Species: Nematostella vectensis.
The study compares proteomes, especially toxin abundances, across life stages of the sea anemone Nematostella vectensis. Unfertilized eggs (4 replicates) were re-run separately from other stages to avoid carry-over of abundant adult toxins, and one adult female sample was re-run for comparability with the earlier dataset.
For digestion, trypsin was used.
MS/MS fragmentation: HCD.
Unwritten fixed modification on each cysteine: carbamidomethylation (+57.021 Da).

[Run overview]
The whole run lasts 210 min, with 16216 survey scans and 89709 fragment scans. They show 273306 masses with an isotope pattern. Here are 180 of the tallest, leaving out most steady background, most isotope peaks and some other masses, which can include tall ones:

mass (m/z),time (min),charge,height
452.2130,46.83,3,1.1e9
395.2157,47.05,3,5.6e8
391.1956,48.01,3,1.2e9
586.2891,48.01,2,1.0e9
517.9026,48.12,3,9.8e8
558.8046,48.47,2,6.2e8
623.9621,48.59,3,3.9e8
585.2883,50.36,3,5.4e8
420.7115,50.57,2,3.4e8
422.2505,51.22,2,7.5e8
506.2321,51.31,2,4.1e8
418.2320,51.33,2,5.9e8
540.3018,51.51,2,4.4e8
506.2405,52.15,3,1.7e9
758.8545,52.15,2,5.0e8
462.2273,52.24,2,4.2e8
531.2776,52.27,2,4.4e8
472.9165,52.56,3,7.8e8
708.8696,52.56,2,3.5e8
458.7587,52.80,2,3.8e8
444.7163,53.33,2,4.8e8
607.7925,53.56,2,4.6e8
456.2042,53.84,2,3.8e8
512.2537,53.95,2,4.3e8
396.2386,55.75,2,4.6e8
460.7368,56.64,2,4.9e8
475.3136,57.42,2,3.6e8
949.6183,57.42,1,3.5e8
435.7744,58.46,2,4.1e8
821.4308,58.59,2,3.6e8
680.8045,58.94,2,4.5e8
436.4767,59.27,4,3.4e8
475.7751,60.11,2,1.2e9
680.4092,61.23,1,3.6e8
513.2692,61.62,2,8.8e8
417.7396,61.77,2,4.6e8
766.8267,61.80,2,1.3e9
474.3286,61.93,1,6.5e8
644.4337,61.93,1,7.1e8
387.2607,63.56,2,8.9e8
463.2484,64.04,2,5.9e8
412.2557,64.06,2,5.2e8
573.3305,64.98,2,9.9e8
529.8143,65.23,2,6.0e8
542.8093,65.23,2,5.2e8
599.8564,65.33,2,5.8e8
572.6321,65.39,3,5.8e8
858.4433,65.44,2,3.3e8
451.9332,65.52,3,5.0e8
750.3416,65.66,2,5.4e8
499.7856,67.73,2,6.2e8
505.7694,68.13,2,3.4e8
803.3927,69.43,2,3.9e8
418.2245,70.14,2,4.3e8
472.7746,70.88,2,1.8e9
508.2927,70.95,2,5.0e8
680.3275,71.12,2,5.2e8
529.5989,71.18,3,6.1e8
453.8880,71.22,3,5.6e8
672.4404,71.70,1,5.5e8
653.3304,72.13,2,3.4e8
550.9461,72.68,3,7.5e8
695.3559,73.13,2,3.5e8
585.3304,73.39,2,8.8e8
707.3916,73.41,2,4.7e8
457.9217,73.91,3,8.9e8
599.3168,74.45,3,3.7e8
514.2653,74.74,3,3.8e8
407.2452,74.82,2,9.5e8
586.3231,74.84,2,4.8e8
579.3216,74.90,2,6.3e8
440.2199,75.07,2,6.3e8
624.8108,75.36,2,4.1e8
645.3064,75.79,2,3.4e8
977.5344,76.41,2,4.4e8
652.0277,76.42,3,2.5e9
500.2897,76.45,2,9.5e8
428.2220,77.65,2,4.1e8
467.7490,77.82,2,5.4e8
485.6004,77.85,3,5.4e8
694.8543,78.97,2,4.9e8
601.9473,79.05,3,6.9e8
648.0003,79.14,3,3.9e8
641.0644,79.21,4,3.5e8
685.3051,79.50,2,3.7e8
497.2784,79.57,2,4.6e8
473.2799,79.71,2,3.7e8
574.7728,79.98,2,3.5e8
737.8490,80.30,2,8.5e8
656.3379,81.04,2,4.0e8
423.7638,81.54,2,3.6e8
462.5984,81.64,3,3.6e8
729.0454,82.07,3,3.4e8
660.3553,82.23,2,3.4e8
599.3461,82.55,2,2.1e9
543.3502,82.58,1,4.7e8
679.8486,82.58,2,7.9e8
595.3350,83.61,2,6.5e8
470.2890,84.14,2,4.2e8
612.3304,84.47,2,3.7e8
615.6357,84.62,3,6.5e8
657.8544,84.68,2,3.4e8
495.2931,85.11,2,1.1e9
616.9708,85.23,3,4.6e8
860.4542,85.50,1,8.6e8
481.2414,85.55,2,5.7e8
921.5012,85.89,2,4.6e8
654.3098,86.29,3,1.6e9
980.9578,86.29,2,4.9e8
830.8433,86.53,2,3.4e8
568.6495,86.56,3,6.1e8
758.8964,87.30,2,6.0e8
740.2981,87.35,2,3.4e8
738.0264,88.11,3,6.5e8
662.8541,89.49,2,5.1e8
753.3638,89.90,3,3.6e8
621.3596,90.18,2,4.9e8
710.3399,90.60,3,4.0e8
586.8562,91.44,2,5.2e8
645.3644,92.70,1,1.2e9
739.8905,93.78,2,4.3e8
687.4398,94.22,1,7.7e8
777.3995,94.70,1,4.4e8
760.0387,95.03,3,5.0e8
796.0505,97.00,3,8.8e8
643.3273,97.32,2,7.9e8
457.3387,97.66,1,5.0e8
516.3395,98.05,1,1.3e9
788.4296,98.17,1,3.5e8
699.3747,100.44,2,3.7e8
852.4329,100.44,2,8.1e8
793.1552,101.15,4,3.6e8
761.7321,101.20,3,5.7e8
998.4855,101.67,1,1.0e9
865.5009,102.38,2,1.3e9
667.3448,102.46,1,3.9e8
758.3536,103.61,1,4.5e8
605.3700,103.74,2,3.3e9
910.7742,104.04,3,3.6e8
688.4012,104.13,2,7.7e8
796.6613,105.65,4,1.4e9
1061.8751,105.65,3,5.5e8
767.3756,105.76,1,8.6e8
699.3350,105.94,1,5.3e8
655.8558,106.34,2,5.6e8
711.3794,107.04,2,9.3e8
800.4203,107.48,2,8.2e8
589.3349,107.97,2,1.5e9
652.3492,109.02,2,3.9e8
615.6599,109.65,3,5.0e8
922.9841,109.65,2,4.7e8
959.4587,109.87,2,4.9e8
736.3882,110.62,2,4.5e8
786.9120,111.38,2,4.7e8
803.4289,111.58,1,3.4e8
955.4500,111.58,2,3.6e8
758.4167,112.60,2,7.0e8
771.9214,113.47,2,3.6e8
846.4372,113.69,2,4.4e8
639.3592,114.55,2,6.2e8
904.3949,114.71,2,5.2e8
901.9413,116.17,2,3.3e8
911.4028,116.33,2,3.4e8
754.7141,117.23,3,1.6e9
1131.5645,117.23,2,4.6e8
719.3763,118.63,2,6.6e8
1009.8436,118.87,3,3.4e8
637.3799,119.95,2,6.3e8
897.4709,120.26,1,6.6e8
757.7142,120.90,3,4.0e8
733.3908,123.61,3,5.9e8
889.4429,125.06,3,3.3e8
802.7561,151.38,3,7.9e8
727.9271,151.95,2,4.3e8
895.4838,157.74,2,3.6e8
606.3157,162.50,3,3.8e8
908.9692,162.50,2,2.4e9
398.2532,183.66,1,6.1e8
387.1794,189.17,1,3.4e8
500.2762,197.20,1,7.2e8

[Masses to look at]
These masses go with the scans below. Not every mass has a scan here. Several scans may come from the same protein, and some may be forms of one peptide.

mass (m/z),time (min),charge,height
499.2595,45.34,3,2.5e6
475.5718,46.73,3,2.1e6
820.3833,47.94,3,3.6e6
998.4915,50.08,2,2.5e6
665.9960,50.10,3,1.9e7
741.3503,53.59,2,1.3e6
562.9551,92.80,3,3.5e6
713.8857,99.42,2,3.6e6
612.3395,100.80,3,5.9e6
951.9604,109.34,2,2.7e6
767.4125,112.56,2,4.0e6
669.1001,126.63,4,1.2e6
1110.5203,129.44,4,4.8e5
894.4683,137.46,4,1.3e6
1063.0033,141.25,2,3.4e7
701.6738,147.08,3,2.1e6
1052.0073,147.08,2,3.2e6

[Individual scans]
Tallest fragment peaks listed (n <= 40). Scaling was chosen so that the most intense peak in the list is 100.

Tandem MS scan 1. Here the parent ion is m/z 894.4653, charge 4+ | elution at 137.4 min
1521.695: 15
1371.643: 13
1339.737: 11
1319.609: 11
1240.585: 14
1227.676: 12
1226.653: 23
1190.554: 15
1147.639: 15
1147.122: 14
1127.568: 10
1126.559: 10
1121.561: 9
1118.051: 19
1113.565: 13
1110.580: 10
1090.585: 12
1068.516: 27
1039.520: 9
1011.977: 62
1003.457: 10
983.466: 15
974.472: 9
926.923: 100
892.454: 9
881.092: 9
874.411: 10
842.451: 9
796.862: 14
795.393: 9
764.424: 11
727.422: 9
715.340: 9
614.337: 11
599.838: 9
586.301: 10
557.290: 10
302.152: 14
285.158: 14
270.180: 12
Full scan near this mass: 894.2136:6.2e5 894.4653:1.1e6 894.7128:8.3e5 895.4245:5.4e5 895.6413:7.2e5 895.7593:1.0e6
Candidate peptides: {"ITKVEGVDVGDLIVLGLPYATTESEMKEYFTR via the M+1 peak": "almost certain, 99%"}
Peak assignments: 270.180 internal VLG, 557.290 b11(2+), 586.301 y4, 715.340 y5, 727.422 b7, 796.862 y13(2+), 842.451 b8, 926.923 y15(2+), 974.472 y7, 983.466 y16(2+), 1003.457 y17-NH3(2+), 1011.977 y17(2+), 1068.516 y18(2+), 1113.565 b11, 1118.051 y19(2+), 1190.554 y9, 1226.653 b12, 1227.676 b24-NH3(2+), 1319.609 y10, 1339.737 b13, 1521.695 y12

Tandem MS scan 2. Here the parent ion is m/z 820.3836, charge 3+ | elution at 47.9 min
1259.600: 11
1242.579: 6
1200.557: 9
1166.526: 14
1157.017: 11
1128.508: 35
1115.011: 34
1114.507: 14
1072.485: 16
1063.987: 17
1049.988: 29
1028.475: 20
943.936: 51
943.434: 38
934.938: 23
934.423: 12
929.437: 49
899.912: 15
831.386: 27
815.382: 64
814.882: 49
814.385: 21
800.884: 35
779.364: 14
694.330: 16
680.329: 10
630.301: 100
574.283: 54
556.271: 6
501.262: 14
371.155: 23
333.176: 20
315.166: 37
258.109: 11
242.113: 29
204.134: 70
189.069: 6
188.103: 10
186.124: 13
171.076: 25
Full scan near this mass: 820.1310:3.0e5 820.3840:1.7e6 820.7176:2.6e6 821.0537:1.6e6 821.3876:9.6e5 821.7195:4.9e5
Candidate peptides: {"GMVGRP[Oxidation]GRP[Oxidation]GFDGAP[Oxidation]GAP[Oxidation]GSP[Oxidation]GAEGK": "about even, 40%"}
Peak assignments: 171.076 internal P[Oxidation]G, 186.124 y2-H2O, 189.069 b2, 204.134 y2, 242.113 internal GAP[Oxidation], 258.109 internal P[Oxidation]GS, 315.166 y3-H2O, 333.176 y3, 371.155 internal P[Oxidation]GSP[Oxidation], 501.262 b5, 556.271 y6-H2O, 574.283 y6, 630.301 b12(2+), 694.330 b14(2+), 779.364 b16(2+), 814.385 precursor-H2O(3+), 814.882 b17(2+), 815.382 b17(2+) 13C, 831.386 y9, 899.912 b19(2+), 934.423 b20-H2O(2+), 943.434 b20(2+), 943.936 b20(2+) 13C, 1028.475 b22(2+), 1063.987 b23(2+), 1072.485 y12, 1128.508 b24(2+), 1157.017 b25(2+), 1200.557 y14, 1242.579 b12-NH3, 1259.600 b12

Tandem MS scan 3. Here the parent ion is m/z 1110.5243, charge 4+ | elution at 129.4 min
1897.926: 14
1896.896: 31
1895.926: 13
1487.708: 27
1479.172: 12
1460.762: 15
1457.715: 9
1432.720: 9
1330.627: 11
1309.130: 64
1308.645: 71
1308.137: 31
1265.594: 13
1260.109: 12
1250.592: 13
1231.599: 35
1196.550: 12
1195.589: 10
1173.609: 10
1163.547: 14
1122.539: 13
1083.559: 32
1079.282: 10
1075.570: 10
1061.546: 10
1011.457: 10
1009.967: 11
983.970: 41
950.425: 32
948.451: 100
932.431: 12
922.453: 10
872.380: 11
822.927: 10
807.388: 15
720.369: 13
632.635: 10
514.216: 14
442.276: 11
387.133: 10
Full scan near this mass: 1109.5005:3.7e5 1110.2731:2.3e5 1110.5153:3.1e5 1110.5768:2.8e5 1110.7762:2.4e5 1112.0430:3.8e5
Candidate peptides: {"ATFEICEVPEESAPNFPGAFYLAPPEDGSRPGTFMVNTYK via the M+3 peak": "about even, 40%", "ATFEICEVPEESAPN[Deamidated]FPGAFYLAPPEDGSRPGTFMVNTYK via the M+2 peak": "less likely, 20%"}
Peak assignments (top candidate): 514.216 internal PEESA, 632.635 y17(3+), 720.369 y13-H2O(2+), 932.431 b8-H2O, 948.451 y17(2+), 950.425 b8, 983.970 y18(2+), 1195.589 y21(2+), 1250.592 y23-H2O(2+), 1308.137 y24(2+), 1308.645 y24(2+) 13C, 1457.715 y13, 1895.926 y17

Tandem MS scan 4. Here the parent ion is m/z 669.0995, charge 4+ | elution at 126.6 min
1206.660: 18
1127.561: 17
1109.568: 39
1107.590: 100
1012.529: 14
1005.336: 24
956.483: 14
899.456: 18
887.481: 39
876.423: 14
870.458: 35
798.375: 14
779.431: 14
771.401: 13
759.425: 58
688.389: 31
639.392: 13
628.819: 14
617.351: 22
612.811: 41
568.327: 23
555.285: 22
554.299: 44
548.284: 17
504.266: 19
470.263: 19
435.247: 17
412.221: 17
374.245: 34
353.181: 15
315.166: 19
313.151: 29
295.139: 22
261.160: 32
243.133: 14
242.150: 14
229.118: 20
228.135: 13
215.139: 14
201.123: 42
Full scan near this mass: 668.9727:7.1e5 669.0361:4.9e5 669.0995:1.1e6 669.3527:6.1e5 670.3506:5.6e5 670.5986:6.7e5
Candidate peptides: {"DKNLYQNIINSIFPTIHGNDEVK via the M+1 peak": "about even, 60%"}
Peak assignments: 555.285 y10(2+), 628.819 y11(2+), 798.375 y7, 876.423 b7, 1109.568 y10

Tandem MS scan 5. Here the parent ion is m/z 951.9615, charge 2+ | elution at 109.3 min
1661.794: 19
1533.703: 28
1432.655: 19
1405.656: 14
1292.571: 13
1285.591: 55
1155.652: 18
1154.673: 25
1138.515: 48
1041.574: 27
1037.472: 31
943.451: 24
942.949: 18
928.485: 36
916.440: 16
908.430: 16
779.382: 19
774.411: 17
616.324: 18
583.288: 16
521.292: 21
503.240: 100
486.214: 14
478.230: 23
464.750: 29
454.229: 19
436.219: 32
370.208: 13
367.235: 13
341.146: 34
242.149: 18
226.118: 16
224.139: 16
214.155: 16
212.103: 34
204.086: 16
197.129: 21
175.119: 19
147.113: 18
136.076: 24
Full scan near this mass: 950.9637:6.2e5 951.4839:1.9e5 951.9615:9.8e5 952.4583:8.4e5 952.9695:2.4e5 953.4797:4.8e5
Candidate peptides: {"QLQTFFTEEYLPACR": "almost certain, 99%"}
Peak assignments: 136.076 Y immonium, 175.119 y1, 214.155 a2, 224.139 b2-H2O, 242.149 b2, 370.208 b3, 454.229 b4-NH3, 486.214 y4-NH3, 503.240 y4, 616.324 y5, 779.382 y6, 908.430 y7, 942.949 precursor-H2O(2+), 943.451 precursor-NH3(2+), 1037.472 y8, 1138.515 y9, 1285.591 y10, 1432.655 y11, 1533.703 y12

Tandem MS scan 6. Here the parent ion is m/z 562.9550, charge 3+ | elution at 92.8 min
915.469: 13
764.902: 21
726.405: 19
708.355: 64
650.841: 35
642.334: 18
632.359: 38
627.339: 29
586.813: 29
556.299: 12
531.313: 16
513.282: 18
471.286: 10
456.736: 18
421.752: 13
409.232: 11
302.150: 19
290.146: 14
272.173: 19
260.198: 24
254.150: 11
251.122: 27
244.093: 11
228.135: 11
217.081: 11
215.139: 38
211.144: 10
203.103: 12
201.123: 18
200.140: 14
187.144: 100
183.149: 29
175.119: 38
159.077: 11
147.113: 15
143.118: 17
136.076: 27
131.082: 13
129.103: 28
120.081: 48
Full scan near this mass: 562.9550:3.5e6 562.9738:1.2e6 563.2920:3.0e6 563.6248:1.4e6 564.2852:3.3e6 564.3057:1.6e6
Candidate peptides: {"GTLDQFISHLREDR": "almost certain, 99%"}
Peak assignments: 120.081 F immonium, 131.082 a2, 159.077 b2, 175.119 y1, 254.150 b3-H2O, 290.146 y2, 456.736 y7(2+), 513.282 y8(2+), 586.813 y9(2+), 642.334 y10-NH3(2+), 650.841 y10(2+), 708.355 y11(2+), 764.902 y12(2+)

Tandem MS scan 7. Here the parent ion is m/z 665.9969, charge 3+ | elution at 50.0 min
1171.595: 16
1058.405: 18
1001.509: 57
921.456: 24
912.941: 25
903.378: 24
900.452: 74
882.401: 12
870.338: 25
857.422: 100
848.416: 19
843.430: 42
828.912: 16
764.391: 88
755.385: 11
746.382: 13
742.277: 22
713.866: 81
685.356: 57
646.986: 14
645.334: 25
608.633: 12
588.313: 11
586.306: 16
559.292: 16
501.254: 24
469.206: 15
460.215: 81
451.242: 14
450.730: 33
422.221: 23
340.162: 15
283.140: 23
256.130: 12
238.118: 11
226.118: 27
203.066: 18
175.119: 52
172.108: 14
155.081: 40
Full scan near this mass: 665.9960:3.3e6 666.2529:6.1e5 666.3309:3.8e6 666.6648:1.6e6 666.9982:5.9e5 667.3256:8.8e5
Candidate peptides: {"GPQGETGPTGLTGPTGKP[Oxidation]GDR": "more likely than not, 70%"}
Peak assignments: 155.081 b2, 175.119 y1, 226.118 internal PQ, 238.118 internal TGP-H2O, 256.130 internal TGP, 283.140 b3, 340.162 b4, 422.221 y8(2+), 450.730 y9(2+), 460.215 y4, 469.206 b5, 501.254 y10(2+), 586.306 y12(2+), 588.313 y5, 645.334 y6, 646.986 y20(3+), 685.356 y14(2+), 713.866 y15(2+), 746.382 y7, 755.385 y16-H2O(2+), 764.391 y16(2+), 828.912 y17(2+), 843.430 y8, 848.416 y18-H2O(2+), 857.422 y18(2+), 882.401 b10, 900.452 y9, 912.941 y19-NH3(2+), 921.456 y19(2+), 1001.509 y10, 1171.595 y12

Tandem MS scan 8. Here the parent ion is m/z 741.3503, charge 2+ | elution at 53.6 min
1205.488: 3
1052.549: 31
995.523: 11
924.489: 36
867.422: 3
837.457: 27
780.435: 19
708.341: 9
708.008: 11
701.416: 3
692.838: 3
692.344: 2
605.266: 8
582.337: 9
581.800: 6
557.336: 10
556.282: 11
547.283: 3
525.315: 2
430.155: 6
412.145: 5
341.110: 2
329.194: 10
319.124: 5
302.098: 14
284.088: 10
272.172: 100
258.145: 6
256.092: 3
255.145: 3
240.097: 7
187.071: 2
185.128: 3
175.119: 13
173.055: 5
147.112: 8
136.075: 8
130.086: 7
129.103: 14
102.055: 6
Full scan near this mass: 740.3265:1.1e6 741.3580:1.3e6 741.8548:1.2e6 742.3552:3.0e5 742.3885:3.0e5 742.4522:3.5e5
Candidate peptides: {"N[Deamidated]GEQGASGPTGPVGPR": "almost certain, 98%"}
Peak assignments: 102.055 E immonium, 173.055 b2, 175.119 y1, 187.071 internal GE, 255.145 y2-NH3, 272.172 y2, 284.088 b3-H2O, 302.098 b3, 329.194 y3, 412.145 b4-H2O, 430.155 b4, 525.315 y5, 581.800 y13-H2O(2+), 582.337 y6, 780.435 y8, 837.457 y9, 924.489 y10, 995.523 y11, 1052.549 y12

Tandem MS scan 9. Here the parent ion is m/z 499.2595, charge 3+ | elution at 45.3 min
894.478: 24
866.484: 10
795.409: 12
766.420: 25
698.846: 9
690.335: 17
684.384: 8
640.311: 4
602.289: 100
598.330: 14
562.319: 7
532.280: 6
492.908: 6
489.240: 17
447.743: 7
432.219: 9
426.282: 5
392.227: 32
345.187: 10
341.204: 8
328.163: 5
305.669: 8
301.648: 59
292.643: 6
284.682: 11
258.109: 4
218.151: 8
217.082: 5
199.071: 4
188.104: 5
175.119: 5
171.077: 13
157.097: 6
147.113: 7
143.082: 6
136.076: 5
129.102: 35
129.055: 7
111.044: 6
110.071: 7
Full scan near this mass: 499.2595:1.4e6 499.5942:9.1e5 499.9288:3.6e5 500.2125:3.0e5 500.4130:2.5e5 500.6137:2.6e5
Candidate peptides: {"VGLRGP[Oxidation]P[Oxidation]GQP[Oxidation]GSP[Oxidation]GR": "more likely than not, 70%"}
Peak assignments: 129.102 a2, 143.082 internal GP[Oxidation]-CO, 157.097 b2, 171.077 internal GP[Oxidation], 175.119 y1, 258.109 internal P[Oxidation]GS, 292.643 y6-H2O(2+), 301.648 y6(2+), 328.163 y3-NH3, 345.187 y3, 426.282 b4, 432.219 y4, 447.743 b9(2+), 489.240 y5, 602.289 y6, 690.335 y14-NH3(2+), 698.846 y14(2+), 766.420 b8, 866.484 a9, 894.478 b9

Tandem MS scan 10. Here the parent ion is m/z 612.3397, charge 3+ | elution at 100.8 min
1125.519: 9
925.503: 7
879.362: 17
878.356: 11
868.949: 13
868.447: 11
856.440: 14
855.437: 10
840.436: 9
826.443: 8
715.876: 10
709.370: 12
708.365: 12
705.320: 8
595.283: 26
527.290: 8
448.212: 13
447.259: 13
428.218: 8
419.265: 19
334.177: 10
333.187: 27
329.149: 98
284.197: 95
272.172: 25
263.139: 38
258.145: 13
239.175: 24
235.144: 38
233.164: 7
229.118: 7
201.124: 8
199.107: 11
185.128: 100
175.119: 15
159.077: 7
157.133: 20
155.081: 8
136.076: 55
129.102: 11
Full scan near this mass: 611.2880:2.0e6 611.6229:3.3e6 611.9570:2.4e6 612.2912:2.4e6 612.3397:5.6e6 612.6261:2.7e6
Candidate peptides: {"SAVVIGMIHVDALPGTPR via the M+2 peak": "more likely than not, 80%"}
Peak assignments: 159.077 b2, 175.119 y1, 258.145 b3, 272.172 y2, 527.290 y5, 826.443 y8, 925.503 y9

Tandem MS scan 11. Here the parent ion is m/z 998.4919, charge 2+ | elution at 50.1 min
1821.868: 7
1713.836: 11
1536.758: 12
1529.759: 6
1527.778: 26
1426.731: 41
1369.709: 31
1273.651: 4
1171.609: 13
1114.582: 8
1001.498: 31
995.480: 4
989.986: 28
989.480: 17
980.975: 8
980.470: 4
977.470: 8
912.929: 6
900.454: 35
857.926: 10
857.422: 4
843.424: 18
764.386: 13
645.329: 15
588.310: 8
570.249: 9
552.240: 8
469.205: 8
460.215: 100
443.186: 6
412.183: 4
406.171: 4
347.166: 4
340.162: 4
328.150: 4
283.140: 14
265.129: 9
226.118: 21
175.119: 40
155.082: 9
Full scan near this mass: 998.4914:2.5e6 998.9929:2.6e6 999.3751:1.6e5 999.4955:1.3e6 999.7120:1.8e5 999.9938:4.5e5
Candidate peptides: {"GPQGETGPTGLTGPTGKP[Oxidation]GDR": "highly likely, 90%"}
Peak assignments: 155.082 b2, 175.119 y1, 226.118 internal PQ, 265.129 b3-H2O, 283.140 b3, 340.162 b4, 347.166 y3, 412.183 internal PQGE, 443.186 y4-NH3, 460.215 y4, 469.205 b5, 552.240 b6-H2O, 570.249 b6, 588.310 y5, 645.329 y6, 764.386 y16(2+), 843.424 y8, 857.422 y18(2+), 900.454 y9, 912.929 y19-NH3(2+), 977.470 b11-H2O, 989.480 precursor-H2O(2+), 989.986 precursor-NH3(2+), 995.480 b11, 1001.498 y10, 1114.582 y11, 1171.609 y12, 1369.709 y14, 1426.731 y15, 1527.778 y16, 1536.758 b17, 1713.836 y18, 1821.868 b20

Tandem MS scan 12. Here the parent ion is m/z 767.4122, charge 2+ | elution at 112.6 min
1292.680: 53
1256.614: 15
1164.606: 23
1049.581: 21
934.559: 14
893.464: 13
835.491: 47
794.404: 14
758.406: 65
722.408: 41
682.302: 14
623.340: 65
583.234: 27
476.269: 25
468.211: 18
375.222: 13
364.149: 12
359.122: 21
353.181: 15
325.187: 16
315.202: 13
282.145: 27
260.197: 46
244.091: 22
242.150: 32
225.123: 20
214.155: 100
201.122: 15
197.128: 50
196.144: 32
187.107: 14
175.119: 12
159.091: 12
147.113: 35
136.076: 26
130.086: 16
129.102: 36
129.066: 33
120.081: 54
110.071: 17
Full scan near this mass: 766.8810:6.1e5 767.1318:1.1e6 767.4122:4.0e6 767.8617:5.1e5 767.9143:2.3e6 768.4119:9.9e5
Candidate peptides: {"QIGADDVLVFTDIK": "almost certain, 99%"}
Peak assignments: 120.081 F immonium, 129.066 internal GA, 129.102 y1-H2O, 130.086 y1-NH3, 147.113 y1, 214.155 a2, 225.123 b2-NH3, 242.150 b2, 244.091 internal GAD, 260.197 y2, 282.145 b3-NH3, 353.181 b4-NH3, 359.122 internal GADD, 364.149 internal FTD, 375.222 y3, 468.211 b5-NH3, 476.269 y4, 583.234 b6-NH3, 623.340 y5, 682.302 b7-NH3, 722.408 y6, 758.406 precursor-H2O(2+), 794.404 b8-H2O, 835.491 y7, 893.464 b9-H2O, 934.559 y8, 1049.581 y9, 1164.606 y10, 1256.614 b12-H2O, 1292.680 y12

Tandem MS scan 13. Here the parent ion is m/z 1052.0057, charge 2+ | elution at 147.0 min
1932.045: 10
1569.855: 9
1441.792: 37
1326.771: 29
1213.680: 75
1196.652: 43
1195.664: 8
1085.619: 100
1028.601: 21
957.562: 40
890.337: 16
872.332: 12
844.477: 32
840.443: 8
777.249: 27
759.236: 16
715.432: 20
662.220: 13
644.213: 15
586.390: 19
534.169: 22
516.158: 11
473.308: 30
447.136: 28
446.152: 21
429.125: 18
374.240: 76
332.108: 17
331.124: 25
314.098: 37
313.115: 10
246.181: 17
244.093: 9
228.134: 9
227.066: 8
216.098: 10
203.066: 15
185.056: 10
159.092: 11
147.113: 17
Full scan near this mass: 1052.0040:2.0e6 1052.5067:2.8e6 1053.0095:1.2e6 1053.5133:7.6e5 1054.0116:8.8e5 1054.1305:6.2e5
Candidate peptides: {"DSEDSQDIQGALEELVGAVK": "almost certain, 99%"}
Peak assignments: 147.113 y1, 185.056 b2-H2O, 203.066 b2, 216.098 internal SQ, 228.134 internal VGA, 244.093 internal QD, 246.181 y2, 313.115 internal DSQ-H2O, 314.098 b3-H2O, 331.124 internal DSQ, 332.108 b3, 374.240 y4, 429.125 b4-H2O, 446.152 internal DSQD, 447.136 b4, 473.308 y5, 516.158 b5-H2O, 534.169 b5, 586.390 y6, 644.213 b6-H2O, 662.220 b6, 715.432 y7, 759.236 b7-H2O, 777.249 b7, 844.477 y8, 872.332 b8-H2O, 890.337 b8, 957.562 y9, 1028.601 y10, 1085.619 y11, 1195.664 y12-H2O, 1196.652 y12-NH3, 1213.680 y12, 1326.771 y13, 1441.792 y14, 1569.855 y15

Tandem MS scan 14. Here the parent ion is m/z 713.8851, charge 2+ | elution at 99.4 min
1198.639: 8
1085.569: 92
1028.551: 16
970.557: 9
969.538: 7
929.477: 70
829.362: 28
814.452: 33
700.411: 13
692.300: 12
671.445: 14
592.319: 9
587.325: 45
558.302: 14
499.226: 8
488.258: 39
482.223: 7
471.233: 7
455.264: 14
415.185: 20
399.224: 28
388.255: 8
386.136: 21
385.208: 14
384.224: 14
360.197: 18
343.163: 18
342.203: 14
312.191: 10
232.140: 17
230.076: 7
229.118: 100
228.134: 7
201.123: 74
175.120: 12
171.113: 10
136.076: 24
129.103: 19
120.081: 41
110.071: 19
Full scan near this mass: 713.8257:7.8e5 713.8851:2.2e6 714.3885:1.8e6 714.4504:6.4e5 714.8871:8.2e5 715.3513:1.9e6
Candidate peptides: {"DLIGVDNLVQQGR": "almost certain, 99%"}
Peak assignments: 171.113 internal IG, 175.120 y1, 201.123 a2, 228.134 internal NL, 229.118 b2, 230.076 internal DN, 232.140 y2, 342.203 b3, 343.163 internal DNL, 360.197 y3, 385.208 internal IGVD, 399.224 b4, 455.264 internal NLVQ, 471.233 y4-NH3, 488.258 y4, 587.325 y5, 700.411 y6, 814.452 y7, 929.477 y8, 1028.551 y9, 1085.569 y10

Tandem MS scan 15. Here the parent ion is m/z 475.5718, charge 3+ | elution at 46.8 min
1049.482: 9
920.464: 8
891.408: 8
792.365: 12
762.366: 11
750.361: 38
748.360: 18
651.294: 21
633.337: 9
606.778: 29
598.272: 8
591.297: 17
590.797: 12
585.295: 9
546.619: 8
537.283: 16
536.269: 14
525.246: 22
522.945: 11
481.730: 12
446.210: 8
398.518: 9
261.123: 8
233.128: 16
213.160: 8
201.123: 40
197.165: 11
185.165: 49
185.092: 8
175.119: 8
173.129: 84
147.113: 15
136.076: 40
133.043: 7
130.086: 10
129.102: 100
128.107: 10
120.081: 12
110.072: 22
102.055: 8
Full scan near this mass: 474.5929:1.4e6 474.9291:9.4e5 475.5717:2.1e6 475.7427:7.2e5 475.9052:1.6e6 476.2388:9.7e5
Candidate peptides: {"IVYSAEESKENR": "almost certain, 99%"}
Peak assignments: 102.055 E immonium, 136.076 Y immonium, 175.119 y1, 185.165 a2, 213.160 b2, 446.210 y7(2+), 481.730 y8(2+), 525.246 y9(2+), 598.272 y10-NH3(2+), 606.778 y10(2+), 633.337 y5, 762.366 y6, 792.365 b7, 891.408 y7, 1049.482 y9

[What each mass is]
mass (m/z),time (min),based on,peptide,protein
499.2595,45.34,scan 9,VGLRGP[Oxidation]P[Oxidation]GQP[Oxidation]GSP[Oxidation]GR (uncertain),"Uncharacterized protein (A7S046), if the peptide is right"
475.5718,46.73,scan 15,IVYSAEESKENR,"FERM, RhoGEF and pleckstrin domain-containing protein 2 (A7SRN5)"
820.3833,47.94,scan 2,GMVGRP[Oxidation]GRP[Oxidation]GFDGAP[Oxidation]GAP[Oxidation]GSP[Oxidation]GAEGK (only a guess),"Uncharacterized protein (A7S046), if the peptide is right"
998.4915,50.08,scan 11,GPQGETGPTGLTGPTGKP[Oxidation]GDR,Uncharacterized protein (A7S046)
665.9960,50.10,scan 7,GPQGETGPTGLTGPTGKP[Oxidation]GDR (uncertain),"Uncharacterized protein (A7S046), if the peptide is right"
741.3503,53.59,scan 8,N[Deamidated]GEQGASGPTGPVGPR,Uncharacterized protein (A7S046)
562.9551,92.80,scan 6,GTLDQFISHLREDR,DUF885 domain-containing protein (A7RWF4)
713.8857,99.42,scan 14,DLIGVDNLVQQGR,"FERM, RhoGEF and pleckstrin domain-containing protein 2 (A7SRN5)"
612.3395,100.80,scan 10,SAVVIGMIHVDALPGTPR via the M+2 peak (uncertain),"Uncharacterized protein (A7SXZ2), if the peptide is right"
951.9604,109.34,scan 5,QLQTFFTEEYLPACR,DUF885 domain-containing protein (A7RWF4)
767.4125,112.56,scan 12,QIGADDVLVFTDIK,Uncharacterized protein (A7SXZ2)
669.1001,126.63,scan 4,DKNLYQNIINSIFPTIHGNDEVK via the M+1 peak (uncertain),"DNA replication licensing factor MCM6 (A7SQR1), if the peptide is right"
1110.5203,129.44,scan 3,ATFEICEVPEESAPNFPGAFYLAPPEDGSRPGTFMVNTYK via the M+3 peak (only a guess),"DUF885 domain-containing protein (A7RWF4), if the peptide is right"
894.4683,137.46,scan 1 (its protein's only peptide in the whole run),ITKVEGVDVGDLIVLGLPYATTESEMKEYFTR via the M+1 peak,RRM domain-containing protein (A7RU25) (rests on one peptide)
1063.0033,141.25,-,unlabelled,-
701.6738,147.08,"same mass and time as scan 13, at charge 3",DSEDSQDIQGALEELVGAVK,"FERM, RhoGEF and pleckstrin domain-containing protein 2 (A7SRN5)"
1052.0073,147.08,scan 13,DSEDSQDIQGALEELVGAVK,"FERM, RhoGEF and pleckstrin domain-containing protein 2 (A7SRN5)"

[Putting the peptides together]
- Scans 5 and 6: 2 peptides of DUF885 domain-containing protein (NEMVEDRAFT_v1g203154, A7RWF4). These scans cover residues 208-222 and 280-293 of its 659 residues. Scan 3 may belong here too.
- Scans 8 and 11: 2 peptides of Uncharacterized protein (NEMVEDRAFT_v1g204742, A7S046). These scans cover residues 642-662 and 789-804 of its 1400 residues. Scans 2, 7 and 9 may belong here too.
- Scans 13, 14 and 15: 3 peptides of FERM, RhoGEF and pleckstrin domain-containing protein 2 (NEMVEDRAFT_v1g216385, A7SRN5). These scans cover residues 505-516, 863-882 and 903-915 of its 1253 residues.